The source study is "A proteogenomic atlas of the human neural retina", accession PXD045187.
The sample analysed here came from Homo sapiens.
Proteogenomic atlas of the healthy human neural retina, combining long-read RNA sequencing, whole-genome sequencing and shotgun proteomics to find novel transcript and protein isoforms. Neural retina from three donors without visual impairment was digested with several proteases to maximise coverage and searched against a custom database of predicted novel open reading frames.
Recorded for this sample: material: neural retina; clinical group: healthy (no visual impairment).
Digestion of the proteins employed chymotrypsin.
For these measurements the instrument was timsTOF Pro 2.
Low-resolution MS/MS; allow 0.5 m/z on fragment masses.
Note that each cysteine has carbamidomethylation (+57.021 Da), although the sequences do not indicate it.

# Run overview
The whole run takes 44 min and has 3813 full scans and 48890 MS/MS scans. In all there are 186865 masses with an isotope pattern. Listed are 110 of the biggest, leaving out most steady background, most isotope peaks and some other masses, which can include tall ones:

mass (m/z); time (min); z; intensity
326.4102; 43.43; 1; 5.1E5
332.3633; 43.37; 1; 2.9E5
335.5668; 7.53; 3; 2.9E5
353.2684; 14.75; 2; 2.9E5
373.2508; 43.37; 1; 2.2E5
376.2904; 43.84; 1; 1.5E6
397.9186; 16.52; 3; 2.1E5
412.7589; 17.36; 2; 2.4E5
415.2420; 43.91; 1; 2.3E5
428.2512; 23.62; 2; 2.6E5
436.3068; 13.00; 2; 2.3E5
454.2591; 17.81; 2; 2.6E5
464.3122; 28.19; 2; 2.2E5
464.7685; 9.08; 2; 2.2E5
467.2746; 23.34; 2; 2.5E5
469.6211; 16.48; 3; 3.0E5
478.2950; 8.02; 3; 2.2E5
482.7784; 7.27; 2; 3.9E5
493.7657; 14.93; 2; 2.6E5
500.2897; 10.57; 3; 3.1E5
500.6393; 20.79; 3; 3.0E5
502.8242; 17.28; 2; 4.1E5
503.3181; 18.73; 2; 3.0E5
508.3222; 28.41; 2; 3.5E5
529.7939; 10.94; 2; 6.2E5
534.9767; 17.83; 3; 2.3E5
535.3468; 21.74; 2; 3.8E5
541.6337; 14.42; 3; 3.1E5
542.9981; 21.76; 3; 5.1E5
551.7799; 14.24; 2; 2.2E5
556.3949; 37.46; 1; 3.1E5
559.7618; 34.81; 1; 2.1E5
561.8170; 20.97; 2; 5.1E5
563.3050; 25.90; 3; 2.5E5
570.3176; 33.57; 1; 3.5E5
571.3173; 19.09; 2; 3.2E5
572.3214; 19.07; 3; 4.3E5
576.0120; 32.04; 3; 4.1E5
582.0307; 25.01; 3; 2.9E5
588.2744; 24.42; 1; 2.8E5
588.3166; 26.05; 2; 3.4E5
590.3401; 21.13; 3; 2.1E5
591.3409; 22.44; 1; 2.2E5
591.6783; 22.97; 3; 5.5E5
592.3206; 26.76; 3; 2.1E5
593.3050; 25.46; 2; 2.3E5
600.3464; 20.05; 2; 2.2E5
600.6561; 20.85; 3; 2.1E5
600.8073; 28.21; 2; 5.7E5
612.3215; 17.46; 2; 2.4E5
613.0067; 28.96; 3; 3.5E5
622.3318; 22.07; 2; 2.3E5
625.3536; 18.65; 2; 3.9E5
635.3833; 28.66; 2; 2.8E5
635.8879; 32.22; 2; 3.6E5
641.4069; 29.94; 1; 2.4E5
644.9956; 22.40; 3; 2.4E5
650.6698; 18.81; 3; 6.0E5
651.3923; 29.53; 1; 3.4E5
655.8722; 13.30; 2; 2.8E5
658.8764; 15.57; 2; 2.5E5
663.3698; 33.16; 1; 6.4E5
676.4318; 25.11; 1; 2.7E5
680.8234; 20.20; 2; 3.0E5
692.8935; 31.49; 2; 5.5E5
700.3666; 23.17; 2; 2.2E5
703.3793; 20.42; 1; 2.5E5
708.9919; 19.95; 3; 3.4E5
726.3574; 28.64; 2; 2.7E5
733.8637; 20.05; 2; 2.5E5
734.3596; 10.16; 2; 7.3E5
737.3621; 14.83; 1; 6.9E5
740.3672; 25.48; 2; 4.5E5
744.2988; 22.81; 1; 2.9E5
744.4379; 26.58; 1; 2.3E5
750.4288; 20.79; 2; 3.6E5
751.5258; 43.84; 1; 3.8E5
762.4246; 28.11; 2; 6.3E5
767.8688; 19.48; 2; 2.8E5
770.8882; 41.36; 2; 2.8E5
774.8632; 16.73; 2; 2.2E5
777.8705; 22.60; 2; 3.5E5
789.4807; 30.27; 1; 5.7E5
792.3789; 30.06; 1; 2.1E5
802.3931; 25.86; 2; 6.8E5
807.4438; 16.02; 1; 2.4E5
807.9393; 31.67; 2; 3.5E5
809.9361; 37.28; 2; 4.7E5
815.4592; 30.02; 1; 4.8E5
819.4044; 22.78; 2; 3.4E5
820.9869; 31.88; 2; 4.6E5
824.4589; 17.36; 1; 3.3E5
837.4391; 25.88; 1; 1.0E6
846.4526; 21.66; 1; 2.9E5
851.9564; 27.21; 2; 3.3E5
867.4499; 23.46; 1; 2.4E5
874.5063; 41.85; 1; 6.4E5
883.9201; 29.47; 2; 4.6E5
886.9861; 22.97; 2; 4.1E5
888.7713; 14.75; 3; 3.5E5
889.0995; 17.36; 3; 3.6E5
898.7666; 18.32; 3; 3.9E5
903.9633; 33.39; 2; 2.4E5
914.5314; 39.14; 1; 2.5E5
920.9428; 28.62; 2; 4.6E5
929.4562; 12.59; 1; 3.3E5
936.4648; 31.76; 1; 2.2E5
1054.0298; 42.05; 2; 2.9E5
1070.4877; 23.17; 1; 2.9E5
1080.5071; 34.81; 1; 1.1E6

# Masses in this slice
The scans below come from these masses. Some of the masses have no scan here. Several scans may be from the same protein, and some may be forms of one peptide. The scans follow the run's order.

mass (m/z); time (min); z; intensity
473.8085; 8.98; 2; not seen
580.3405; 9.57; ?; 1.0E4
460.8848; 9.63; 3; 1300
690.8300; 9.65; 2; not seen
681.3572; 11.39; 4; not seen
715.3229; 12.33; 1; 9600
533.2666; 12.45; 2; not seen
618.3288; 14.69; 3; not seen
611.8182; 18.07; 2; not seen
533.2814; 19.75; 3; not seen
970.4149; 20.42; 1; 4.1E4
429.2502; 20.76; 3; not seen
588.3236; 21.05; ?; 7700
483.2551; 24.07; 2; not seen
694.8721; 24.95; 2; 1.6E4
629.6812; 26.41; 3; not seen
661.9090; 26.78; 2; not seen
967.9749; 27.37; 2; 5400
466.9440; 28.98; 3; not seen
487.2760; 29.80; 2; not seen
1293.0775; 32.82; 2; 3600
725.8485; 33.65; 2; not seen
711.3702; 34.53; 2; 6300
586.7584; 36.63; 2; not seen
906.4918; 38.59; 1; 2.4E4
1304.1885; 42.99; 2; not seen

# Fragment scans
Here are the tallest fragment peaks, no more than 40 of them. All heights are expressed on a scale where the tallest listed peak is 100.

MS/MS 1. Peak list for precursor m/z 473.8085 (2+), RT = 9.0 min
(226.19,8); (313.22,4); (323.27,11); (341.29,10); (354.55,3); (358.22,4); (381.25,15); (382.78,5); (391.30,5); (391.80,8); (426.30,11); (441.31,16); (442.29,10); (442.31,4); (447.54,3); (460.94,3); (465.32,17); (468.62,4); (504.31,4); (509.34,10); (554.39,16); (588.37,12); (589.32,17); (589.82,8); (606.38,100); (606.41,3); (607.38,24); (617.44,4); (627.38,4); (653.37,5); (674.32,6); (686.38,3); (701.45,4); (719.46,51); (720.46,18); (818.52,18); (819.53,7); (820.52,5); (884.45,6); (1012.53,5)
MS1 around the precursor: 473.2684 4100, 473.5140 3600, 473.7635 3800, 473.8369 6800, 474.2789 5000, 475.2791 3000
Assignments: {"a3": 313.22, "b3-H2O": 323.27, "b3": 341.29, "y3": 381.25, "b7²⁺": 391.30, "y4": 509.34, "y5-H2O": 588.37, "y5-NH3": 589.32, "y5": 606.38, "b6": 653.37, "y6-H2O": 701.45, "y6": 719.46, "y6 iso1": 720.46, "y7": 818.52, "y7 iso1": 819.53}
Top candidate: KVIPKSKF
Conf.: 0.99
Protein: Endoplasmic reticulum resident protein 29 (ERP29, P30040)

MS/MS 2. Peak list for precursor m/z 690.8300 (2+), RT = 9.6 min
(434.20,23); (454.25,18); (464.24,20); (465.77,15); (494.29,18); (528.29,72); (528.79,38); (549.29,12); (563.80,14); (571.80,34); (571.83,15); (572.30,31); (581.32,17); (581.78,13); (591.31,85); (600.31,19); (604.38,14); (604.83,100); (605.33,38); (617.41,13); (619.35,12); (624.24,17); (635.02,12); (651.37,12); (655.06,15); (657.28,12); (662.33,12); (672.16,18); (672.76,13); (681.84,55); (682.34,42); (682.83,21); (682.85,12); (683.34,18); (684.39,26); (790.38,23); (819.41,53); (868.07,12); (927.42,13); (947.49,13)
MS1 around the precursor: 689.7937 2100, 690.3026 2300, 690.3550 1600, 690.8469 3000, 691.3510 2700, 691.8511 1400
Assignments: {"b4": 434.20, "y4": 454.25, "b9²⁺": 528.29, "b10²⁺": 571.80, "y5": 591.31, "y10²⁺": 604.83, "y11²⁺": 662.33, "p-H2O²⁺": 681.84, "b7": 790.38, "y7": 819.41, "b8": 927.42, "y8": 947.49}
Top candidate: GDFNKEVHKSGY
Conf.: 0.99
Protein: Moesin (MSN, P26038)

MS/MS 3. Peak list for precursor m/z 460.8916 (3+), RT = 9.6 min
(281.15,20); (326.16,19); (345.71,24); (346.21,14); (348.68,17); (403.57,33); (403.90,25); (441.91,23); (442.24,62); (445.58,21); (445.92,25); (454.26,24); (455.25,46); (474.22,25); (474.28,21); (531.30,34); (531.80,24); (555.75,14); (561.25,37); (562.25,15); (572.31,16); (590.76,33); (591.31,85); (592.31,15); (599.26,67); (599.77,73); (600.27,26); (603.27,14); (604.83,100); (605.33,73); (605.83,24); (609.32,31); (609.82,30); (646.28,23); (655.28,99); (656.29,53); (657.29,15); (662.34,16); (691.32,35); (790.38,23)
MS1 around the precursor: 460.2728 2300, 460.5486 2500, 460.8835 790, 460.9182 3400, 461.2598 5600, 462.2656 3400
The same neutral mass as scan 2, at another charge and at about the same time. Shared peaks include scan 2's b7, y4, y5, y10²⁺ and y11²⁺.
Assignments: {"y3": 326.16, "y6²⁺": 345.71, "y10³⁺": 403.57, "y11³⁺": 442.24, "y4": 454.26, "y8²⁺": 474.22, "y9²⁺": 531.30, "y5": 591.31, "y5 iso1": 592.31, "y10²⁺": 604.83, "y11²⁺": 662.34, "b6": 691.32, "b7": 790.38}
Top candidate: GDFNKEVHKSGY
Conf.: 0.90
Protein: Moesin (MSN, P26038)

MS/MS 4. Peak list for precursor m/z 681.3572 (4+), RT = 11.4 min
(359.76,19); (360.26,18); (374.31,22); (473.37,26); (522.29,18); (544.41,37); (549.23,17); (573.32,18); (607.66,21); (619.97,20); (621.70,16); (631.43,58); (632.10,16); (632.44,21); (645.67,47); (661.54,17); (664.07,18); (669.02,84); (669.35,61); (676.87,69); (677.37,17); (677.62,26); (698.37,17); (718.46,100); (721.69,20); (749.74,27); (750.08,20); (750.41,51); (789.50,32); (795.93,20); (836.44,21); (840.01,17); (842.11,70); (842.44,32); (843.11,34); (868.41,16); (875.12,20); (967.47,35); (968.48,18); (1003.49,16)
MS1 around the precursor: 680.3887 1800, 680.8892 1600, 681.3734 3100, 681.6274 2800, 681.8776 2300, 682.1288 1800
Assignments: {"y7²⁺": 359.76, "y3": 374.31, "y4": 473.37, "y5": 544.41, "b5": 573.32, "y6": 631.43, "b16³⁺": 645.67, "b17³⁺": 669.35, "p-H2O⁴⁺": 676.87, "b18³⁺": 698.37, "y7": 718.46, "y20³⁺": 750.08, "y8": 789.50, "y22³⁺": 842.11, "b16²⁺": 967.47}
Top candidate: VVNYPKDNKRKMDETDASSAVKVK
Conf.: 0.90
Protein: TAR DNA-binding protein 43 (TARDBP, Q13148)

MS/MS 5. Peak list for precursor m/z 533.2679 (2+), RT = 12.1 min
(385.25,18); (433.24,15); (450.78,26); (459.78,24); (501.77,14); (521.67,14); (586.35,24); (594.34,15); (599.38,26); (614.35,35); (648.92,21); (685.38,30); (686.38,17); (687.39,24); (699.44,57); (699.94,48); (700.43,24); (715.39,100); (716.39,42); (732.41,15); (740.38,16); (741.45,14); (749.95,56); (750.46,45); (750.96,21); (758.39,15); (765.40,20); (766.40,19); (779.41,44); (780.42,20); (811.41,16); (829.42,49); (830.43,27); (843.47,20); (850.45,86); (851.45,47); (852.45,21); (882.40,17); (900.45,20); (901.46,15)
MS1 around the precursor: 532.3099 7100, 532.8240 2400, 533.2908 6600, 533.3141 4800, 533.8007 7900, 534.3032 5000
Assignments: {"y6": 594.34, "b8-H2O": 740.38, "b8": 758.39, "y8": 779.41, "y8 iso1": 780.42, "b9-H2O": 811.41, "b9": 829.42, "b9 iso1": 830.43, "y9": 850.45, "y9 iso1": 851.45, "b10-H2O": 882.40, "b10": 900.45, "b10 iso1": 901.46}
Top candidate: SQAGQKASAAF
Conf.: 0.99
Protein: Tumor protein D52 (TPD52, P55327)

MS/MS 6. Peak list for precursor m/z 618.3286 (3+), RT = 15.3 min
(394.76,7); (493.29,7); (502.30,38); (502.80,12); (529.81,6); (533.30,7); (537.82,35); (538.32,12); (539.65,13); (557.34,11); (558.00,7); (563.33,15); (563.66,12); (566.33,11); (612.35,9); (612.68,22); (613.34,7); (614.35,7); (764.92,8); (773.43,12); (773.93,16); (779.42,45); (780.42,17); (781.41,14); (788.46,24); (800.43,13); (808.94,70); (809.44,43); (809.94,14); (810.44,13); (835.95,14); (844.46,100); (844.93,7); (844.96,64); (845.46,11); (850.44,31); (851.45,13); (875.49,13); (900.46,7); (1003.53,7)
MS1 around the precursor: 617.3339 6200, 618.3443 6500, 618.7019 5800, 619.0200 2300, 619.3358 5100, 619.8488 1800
Assignments: {"b7²⁺": 394.76, "b9-H2O²⁺": 493.29, "b9²⁺": 502.30, "y11²⁺": 533.30, "b10²⁺": 537.82, "b5-NH3 or b11-H2O²⁺": 557.34, "b17³⁺": 563.66, "b11²⁺": 566.33, "p-H2O³⁺": 612.68, "b15²⁺": 773.43, "y8": 779.42, "y8 iso1": 780.42, "b7": 788.46, "b16²⁺": 808.94, "b17²⁺": 844.46, "y9": 850.44, "y9 iso1": 851.45, "b8": 875.49, "b9": 1003.53}
Top candidate: KKTSETLSQAGQKASAAF
Conf.: 0.99
Protein: Tumor protein D52 (TPD52, P55327)

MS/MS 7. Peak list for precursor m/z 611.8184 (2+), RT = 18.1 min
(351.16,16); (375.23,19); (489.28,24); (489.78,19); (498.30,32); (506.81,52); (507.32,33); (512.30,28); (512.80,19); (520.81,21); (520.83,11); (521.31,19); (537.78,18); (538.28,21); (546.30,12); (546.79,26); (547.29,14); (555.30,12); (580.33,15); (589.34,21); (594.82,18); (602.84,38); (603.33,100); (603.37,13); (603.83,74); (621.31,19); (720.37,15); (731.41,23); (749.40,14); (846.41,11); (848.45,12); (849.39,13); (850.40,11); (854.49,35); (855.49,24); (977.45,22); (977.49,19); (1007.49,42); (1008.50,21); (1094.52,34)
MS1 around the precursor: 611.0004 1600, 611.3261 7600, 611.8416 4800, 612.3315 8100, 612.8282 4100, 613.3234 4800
Assignments: {"y3": 375.23, "b8²⁺": 489.28, "b9²⁺": 546.30, "p-H2O²⁺": 602.84, "b5": 621.31, "y6": 731.41, "b6": 749.40, "b7": 848.45, "b8": 977.45, "y8": 1007.49, "y8 iso1": 1008.50, "y9": 1094.52}
Top candidate: KSFEEKVENL
Conf.: 0.99
Protein: Tumor protein D52 (TPD52, P55327)

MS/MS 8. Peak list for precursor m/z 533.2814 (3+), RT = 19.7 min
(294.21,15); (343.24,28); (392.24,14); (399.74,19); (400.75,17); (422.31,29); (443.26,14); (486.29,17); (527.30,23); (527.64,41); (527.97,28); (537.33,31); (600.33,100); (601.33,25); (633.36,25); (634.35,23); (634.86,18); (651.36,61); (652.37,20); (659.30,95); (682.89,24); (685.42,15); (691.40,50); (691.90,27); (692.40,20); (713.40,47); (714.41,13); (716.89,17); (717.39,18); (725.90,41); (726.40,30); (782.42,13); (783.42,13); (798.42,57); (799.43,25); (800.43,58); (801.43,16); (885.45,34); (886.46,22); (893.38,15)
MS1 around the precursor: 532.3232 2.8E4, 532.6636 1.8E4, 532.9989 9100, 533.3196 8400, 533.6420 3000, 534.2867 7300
Assignments: {"y2": 294.21, "y6²⁺": 399.74, "y3": 422.31, "y7²⁺": 443.26, "b4": 486.29, "p-H2O³⁺": 527.64, "y4": 537.33, "b5": 600.33, "b5 iso1": 601.33, "y5-H2O": 633.36, "y10²⁺": 634.86, "y5": 651.36, "y5 iso1": 652.37, "y11²⁺": 691.40, "b6": 713.40, "b6 iso1": 714.41, "b12²⁺": 716.89, "b7-H2O": 782.42, "y6": 798.42, "y6 iso1": 799.43, "b7": 800.43, "b7 iso1": 801.43, "y7": 885.45, "y7 iso1": 886.46}
Top candidate: SEIRNISFNDKKF
Conf.: 0.99
Protein: Moesin (MSN, P26038) (or a close relative)

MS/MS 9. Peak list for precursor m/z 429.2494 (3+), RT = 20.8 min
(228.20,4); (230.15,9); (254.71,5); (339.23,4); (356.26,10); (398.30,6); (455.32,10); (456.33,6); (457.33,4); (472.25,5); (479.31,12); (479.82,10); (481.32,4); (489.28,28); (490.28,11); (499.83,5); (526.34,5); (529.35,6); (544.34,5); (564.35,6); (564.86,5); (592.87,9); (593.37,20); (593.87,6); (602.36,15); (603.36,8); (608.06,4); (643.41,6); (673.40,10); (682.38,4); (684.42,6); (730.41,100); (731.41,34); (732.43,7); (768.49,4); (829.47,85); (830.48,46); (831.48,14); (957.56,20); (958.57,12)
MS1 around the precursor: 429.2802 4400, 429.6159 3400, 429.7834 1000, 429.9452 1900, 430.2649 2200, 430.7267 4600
Assignments: {"b3": 230.15, "b5": 457.33, "y3-NH3": 472.25, "y8²⁺": 479.31, "y3": 489.28, "y3 iso1": 490.28, "y10²⁺": 564.35, "y11²⁺": 592.87, "y4": 602.36, "y4 iso1": 603.36, "y5": 673.40, "b8": 684.42, "y6": 730.41, "y6 iso1": 731.41, "y7": 829.47, "y7 iso1": 830.48, "y8": 957.56, "y8 iso1": 958.57}
Top candidate: TGAVKVGAIQRW
Conf.: 0.99
Protein: Endoplasmic reticulum resident protein 29 (ERP29, P30040)

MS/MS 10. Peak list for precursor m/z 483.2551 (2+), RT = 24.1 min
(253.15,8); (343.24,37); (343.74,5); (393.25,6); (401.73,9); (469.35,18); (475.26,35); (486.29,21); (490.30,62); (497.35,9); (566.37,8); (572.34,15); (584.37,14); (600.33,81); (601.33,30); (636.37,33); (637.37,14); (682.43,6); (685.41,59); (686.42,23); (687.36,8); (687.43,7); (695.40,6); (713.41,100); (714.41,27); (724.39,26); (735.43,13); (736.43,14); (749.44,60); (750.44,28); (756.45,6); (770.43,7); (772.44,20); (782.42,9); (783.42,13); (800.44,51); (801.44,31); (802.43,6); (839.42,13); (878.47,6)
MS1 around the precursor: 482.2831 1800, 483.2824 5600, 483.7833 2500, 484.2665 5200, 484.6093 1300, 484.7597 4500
Against scan 8, the neutral mass is about 632.33 Da lighter. Shared peaks include scan 8's b4, b5, b6 and b7. Shifted by that mass: that scan's y7 to 253.15 (y2 here).
Assignments: {"y2": 253.15, "b4-NH3": 469.35, "b4": 486.29, "a5": 572.34, "b5": 600.33, "b5 iso1": 601.33, "y5": 636.37, "y5 iso1": 637.37, "b6-H2O": 695.40, "b6": 713.41, "b6 iso1": 714.41, "y6": 749.44, "y6 iso1": 750.44, "a7": 772.44, "b7-H2O": 782.42, "b7-NH3": 783.42, "b7": 800.44, "b7 iso1": 801.44, "y7": 878.47}
Top candidate: SEIRNISF
Conf.: 0.99
Protein: Moesin (MSN, P26038) (or a close relative)

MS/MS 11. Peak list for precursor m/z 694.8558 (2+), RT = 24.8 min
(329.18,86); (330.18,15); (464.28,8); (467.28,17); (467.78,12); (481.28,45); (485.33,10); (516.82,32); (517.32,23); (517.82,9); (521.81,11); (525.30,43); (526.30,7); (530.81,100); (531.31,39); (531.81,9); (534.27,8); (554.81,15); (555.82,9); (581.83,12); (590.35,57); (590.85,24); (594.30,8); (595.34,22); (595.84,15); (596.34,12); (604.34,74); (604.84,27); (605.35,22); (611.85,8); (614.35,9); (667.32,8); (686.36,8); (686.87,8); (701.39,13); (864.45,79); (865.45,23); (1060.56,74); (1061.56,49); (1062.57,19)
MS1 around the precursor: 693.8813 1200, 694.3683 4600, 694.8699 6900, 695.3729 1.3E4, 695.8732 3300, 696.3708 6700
Assignments: {"y2 or a3": 329.18, "b4-H2O": 467.28, "b8²⁺": 481.28, "b4": 485.33, "y8²⁺": 516.82, "y4": 525.30, "y4 iso1": 526.30, "b9²⁺": 530.81, "b10²⁺": 604.34, "b5": 614.35, "b6": 701.39, "b7": 864.45, "b7 iso1": 865.45, "b9": 1060.56, "b9 iso1": 1061.56}
Top candidate: KLDKESYPVFY
Conf.: 0.99
Protein: Endoplasmic reticulum resident protein 29 (ERP29, P30040)

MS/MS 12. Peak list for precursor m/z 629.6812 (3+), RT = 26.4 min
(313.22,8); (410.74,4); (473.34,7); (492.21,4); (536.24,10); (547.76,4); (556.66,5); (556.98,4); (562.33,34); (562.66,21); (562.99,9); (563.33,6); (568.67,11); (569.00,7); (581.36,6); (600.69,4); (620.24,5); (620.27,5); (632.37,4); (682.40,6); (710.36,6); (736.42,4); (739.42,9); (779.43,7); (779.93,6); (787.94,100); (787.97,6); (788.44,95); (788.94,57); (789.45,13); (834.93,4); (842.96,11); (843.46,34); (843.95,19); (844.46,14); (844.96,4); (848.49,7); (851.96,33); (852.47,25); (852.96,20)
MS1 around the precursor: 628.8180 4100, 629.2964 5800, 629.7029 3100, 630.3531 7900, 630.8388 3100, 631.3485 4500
Assignments: {"b3": 313.22, "y4": 473.34, "y15³⁺ or b11-NH3²⁺": 568.67, "y10²⁺": 581.36, "y12²⁺": 682.40, "y13²⁺": 739.42, "y14²⁺": 787.94, "y15-H2O²⁺": 842.96, "y7": 848.49, "y15²⁺": 851.96}
Top candidate: AIQPNTTGKQLFDQVVK
Conf.: 0.90
Protein: Moesin (MSN, P26038) (or a close relative)

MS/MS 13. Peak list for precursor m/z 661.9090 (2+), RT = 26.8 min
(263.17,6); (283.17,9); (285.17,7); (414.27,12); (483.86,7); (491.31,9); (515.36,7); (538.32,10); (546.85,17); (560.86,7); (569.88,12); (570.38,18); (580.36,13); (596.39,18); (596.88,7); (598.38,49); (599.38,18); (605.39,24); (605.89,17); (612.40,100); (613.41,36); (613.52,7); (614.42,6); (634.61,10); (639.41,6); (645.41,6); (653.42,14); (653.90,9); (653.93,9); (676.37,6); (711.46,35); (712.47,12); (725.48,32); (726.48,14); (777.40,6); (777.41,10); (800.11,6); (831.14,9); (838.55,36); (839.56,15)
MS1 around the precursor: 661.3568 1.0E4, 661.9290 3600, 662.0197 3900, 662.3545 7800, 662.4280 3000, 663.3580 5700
Assignments: {"y8²⁺": 483.86, "y4": 515.36, "b10²⁺": 546.85, "y10-H2O²⁺": 560.86, "y10²⁺": 569.88, "b6-H2O": 580.36, "b11²⁺ or y11-H2O²⁺": 596.39, "b6": 598.38, "b6 iso1": 599.38, "y11²⁺": 605.39, "y5": 612.40, "y5 iso1": 613.41, "b7": 711.46, "b7 iso1": 712.47, "y6": 725.48, "y6 iso1": 726.48, "y7": 838.55, "y7 iso1": 839.56}
Top candidate: LAGDKLLPQRVL
Conf.: 0.99
Protein: Moesin (MSN, P26038)

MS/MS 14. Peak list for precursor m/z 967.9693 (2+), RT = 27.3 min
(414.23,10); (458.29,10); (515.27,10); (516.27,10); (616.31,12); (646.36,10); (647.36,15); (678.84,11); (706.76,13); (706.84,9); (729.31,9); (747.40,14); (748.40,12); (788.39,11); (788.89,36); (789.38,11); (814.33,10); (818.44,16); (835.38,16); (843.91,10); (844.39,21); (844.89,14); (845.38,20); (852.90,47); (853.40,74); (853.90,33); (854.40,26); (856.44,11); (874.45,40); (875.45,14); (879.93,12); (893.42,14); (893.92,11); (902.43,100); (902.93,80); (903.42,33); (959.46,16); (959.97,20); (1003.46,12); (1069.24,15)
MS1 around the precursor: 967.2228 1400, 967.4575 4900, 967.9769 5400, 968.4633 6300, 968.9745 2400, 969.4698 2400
Assignments: {"y6": 646.36, "y7-H2O": 729.31, "y7": 747.40, "y8": 818.44, "b15²⁺": 852.90, "b7-H2O": 856.44, "b7": 874.45, "b7 iso1": 875.45, "b16²⁺": 902.43, "b8": 1003.46}
Top candidate: EFQREAIENATTNAEVL
Conf.: 0.99
Protein: Charged multivesicular body protein 4a (CHMP4A, Q9BY43)

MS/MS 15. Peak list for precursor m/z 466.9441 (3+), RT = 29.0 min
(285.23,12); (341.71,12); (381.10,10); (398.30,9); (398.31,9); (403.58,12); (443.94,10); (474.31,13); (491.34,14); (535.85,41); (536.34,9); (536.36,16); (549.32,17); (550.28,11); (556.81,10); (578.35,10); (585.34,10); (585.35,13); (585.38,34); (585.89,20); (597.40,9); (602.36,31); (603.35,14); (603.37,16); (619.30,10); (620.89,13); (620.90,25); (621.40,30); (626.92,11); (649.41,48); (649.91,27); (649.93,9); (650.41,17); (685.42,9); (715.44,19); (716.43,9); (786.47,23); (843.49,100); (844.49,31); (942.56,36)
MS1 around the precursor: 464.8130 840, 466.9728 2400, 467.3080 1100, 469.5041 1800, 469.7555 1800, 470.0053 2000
Relative to scan 9, this peptide measures about 113.08 Da heavier. Moved by the same mass: scan 9's y3 to 602.36 (y4 here), y4 to 715.44 (y5 here), y5 to 786.47 (y6 here), y6 to 843.49 (y7 here), y7 to 942.56 (y8 here).
Assignments: {"y3": 474.31, "y9²⁺": 535.85, "y10²⁺": 585.38, "y4": 602.36, "y4 iso1": 603.35, "y11²⁺": 620.90, "y12²⁺": 649.41, "y5": 715.44, "y5 iso1": 716.43, "y6": 786.47, "y7": 843.49, "y7 iso1": 844.49, "y8": 942.56}
Top candidate: TGAVKVGAIQRWL
Conf.: 0.99
Protein: Endoplasmic reticulum resident protein 29 (ERP29, P30040)

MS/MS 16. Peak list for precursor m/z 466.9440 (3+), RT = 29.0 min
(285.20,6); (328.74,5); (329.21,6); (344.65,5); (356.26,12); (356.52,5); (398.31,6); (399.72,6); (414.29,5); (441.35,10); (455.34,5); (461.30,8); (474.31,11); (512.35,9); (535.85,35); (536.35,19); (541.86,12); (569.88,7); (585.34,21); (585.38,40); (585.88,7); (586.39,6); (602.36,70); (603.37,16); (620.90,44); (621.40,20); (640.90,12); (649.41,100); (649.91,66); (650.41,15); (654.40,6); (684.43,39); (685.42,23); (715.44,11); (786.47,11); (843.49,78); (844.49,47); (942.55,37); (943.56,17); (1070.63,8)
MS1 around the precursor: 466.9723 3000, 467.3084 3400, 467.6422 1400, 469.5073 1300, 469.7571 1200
Same precursor as scan 15 and at about the same time. The peaks in common include that scan's y5, y6, y7, y8, y9²⁺, y10²⁺, y11²⁺ and y12²⁺.
Assignments: {"b4": 329.21, "b9²⁺": 399.72, "p-H2O³⁺": 461.30, "y3": 474.31, "y9²⁺": 535.85, "y10²⁺": 585.38, "y4": 602.36, "y4 iso1": 603.37, "y11²⁺": 620.90, "y12²⁺": 649.41, "b8": 684.43, "b8 iso1": 685.42, "y5": 715.44, "y6": 786.47, "y7": 843.49, "y7 iso1": 844.49, "y8": 942.55, "y8 iso1": 943.56, "y9": 1070.63}
Top candidate: TGAVKVGAIQRWL
Conf.: 0.99
Protein: Endoplasmic reticulum resident protein 29 (ERP29, P30040)

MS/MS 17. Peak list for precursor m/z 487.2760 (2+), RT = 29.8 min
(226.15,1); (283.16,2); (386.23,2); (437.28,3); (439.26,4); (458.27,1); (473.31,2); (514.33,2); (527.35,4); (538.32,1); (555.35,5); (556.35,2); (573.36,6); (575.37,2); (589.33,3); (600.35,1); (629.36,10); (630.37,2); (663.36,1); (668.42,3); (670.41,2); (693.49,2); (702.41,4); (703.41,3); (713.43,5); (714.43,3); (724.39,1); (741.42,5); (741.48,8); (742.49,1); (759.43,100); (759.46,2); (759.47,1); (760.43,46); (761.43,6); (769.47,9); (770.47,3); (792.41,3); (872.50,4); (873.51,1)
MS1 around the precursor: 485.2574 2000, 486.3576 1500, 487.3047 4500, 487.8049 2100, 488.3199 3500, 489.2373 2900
Assignments: {"y4": 589.33, "b6": 670.41, "y5": 702.41, "y6-H2O": 741.42, "y6": 759.43, "b7": 769.47, "b7 iso1": 770.47, "y7": 872.50, "y7 iso1": 873.51}
Top candidate: TIGLREVW
Conf.: 0.99
Protein: Moesin (MSN, P26038) (or a close relative)

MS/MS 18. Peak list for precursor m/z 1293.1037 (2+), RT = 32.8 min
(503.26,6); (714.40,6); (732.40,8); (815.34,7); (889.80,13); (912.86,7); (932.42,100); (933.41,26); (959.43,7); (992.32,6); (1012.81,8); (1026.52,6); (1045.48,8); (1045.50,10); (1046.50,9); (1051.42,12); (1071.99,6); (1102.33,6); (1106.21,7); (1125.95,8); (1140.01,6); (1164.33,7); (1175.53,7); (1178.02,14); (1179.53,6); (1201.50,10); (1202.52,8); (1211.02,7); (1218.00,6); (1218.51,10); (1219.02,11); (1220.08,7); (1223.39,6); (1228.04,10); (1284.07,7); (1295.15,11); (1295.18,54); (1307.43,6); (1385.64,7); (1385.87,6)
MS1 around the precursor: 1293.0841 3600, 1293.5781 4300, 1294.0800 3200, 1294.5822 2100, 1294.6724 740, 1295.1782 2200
Assignments: {"b6": 714.40, "a7": 815.34, "y9": 932.42, "y9 iso1": 933.41, "y10": 1045.50, "b21²⁺": 1178.02, "b10": 1201.50, "b10 iso1": 1202.52, "p-H2O²⁺": 1284.07}
Top candidate: IRVTEDENDEPIEIPSEDDGTVL
Conf.: 0.90
Protein: TAR DNA-binding protein 43 (TARDBP, Q13148)

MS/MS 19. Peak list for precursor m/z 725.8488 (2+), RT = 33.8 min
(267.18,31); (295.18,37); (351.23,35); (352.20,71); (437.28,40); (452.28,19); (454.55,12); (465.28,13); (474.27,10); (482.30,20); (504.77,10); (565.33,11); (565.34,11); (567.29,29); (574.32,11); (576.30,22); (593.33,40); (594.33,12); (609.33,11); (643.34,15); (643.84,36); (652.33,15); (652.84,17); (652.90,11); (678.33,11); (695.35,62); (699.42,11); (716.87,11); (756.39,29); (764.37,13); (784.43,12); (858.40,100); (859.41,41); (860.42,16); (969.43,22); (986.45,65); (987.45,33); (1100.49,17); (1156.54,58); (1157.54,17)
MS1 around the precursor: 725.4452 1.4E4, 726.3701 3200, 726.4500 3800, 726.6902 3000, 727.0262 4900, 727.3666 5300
Assignments: {"a2": 267.18, "b2": 295.18, "y3": 351.23, "b3": 352.20, "a4": 437.28, "y4": 452.28, "b4": 465.28, "a5": 565.33, "y5": 567.29, "b5-NH3": 576.30, "b5": 593.33, "b5 iso1": 594.33, "b11²⁺ or y11-H2O²⁺": 643.34, "y11²⁺": 652.33, "y6-NH3": 678.33, "y6": 695.35, "p-H2O²⁺": 716.87, "b6": 756.39, "y7": 858.40, "y7 iso1": 859.41, "y8-NH3": 969.43, "y8": 986.45, "y8 iso1": 987.45, "b9": 1100.49, "y10": 1156.54, "y10 iso1": 1157.54}
Top candidate: FFGLQYQDTKGF
Conf.: 0.99
Protein: Moesin (MSN, P26038)

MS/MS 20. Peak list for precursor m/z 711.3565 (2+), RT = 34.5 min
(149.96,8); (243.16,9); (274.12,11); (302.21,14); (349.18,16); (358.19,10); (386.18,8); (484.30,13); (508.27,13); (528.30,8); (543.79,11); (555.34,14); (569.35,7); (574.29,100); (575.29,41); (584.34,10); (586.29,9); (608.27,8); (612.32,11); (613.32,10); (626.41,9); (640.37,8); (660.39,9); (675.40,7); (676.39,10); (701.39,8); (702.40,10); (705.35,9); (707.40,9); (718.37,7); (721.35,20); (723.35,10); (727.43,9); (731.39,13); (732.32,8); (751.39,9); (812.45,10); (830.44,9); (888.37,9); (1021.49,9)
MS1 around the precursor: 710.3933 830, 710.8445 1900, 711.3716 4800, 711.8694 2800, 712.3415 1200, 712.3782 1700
Assignments: {"a3": 274.12, "b3": 302.21, "y3": 349.18, "b5-H2O": 484.30, "b6-H2O": 555.34, "y6": 574.29, "y6 iso1": 575.29, "b7": 701.39, "p-H2O²⁺": 702.40, "y7": 721.35, "b8-H2O": 830.44, "y10": 1021.49}
Top candidate: LSTVTAQFPGACGL
Conf.: 0.90
Protein: TAR DNA-binding protein 43 (TARDBP, Q13148)

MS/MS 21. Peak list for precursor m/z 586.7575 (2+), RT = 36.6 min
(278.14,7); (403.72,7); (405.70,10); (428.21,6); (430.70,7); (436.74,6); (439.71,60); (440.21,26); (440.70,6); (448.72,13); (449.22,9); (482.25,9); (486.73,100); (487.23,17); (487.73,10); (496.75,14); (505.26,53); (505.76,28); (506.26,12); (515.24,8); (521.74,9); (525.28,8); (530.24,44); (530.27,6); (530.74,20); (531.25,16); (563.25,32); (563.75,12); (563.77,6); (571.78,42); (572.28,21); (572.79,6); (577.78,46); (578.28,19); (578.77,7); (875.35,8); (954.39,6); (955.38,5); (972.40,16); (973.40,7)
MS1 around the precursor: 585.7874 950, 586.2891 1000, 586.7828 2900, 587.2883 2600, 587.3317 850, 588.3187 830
Assignments: none
Top candidate: not identified

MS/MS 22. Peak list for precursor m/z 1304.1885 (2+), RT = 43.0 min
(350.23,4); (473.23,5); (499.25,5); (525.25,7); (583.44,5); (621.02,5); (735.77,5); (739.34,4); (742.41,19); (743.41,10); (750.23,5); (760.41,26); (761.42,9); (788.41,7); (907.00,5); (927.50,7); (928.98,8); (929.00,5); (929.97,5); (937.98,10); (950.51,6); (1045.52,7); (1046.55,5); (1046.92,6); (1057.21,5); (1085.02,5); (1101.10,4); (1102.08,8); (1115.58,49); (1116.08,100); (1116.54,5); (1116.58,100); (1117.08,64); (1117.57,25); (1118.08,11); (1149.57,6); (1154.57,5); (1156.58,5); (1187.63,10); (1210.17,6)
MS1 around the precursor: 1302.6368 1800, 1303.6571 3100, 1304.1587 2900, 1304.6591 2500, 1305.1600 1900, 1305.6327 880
Assignments: none
Top candidate: unknown

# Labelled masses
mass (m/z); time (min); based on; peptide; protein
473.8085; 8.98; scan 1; KVIPKSKF; ERP29
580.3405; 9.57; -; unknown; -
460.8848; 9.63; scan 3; GDFNKEVHKSGY; MSN
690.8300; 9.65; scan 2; GDFNKEVHKSGY; MSN
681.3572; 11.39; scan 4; VVNYPKDNKRKMDETDASSAVKVK; TARDBP
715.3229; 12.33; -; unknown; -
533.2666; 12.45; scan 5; SQAGQKASAAF; TPD52
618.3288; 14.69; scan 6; KKTSETLSQAGQKASAAF; TPD52
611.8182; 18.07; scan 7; KSFEEKVENL; TPD52
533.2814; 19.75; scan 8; SEIRNISFNDKKF; MSN (or a close relative)
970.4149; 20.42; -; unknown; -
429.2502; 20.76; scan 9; TGAVKVGAIQRW; ERP29
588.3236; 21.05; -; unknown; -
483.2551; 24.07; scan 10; SEIRNISF; MSN (or a close relative)
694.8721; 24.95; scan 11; KLDKESYPVFY; ERP29
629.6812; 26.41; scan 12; AIQPNTTGKQLFDQVVK; MSN (or a close relative)
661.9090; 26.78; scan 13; LAGDKLLPQRVL; MSN
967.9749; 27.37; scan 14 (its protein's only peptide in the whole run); EFQREAIENATTNAEVL; CHMP4A (rests on one peptide)
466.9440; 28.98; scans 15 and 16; TGAVKVGAIQRWL; ERP29
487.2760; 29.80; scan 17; TIGLREVW; MSN (or a close relative)
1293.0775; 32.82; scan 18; IRVTEDENDEPIEIPSEDDGTVL; TARDBP
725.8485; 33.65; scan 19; FFGLQYQDTKGF; MSN
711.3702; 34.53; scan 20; LSTVTAQFPGACGL; TARDBP
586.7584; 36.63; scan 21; unknown; -
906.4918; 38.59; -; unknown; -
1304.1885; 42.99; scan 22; unknown; -

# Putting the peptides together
- Scans 1, 9, 11, 15 and 16: 4 peptides of Endoplasmic reticulum resident protein 29 (ERP29, P30040). These scans cover residues 48-55, 109-119 and 133-145 of its 261 residues.
- Scans 2, 3, 8, 10, 12, 13, 17 and 19: 7 peptides of Moesin (MSN, P26038). These scans cover residues 19-55, 135-158 and 243-255 of its 577 residues. 4 of the peptides could also come from a close relative.
- Scans 4, 18 and 20: 3 peptides of TAR DNA-binding protein 43 (TARDBP, Q13148). These scans cover residues 5-41 and 74-97 of its 414 residues.
- Scans 5, 6 and 7: 3 peptides of Tumor protein D52 (TPD52, P55327). These scans cover residues 137-154 and 175-184 of its 224 residues.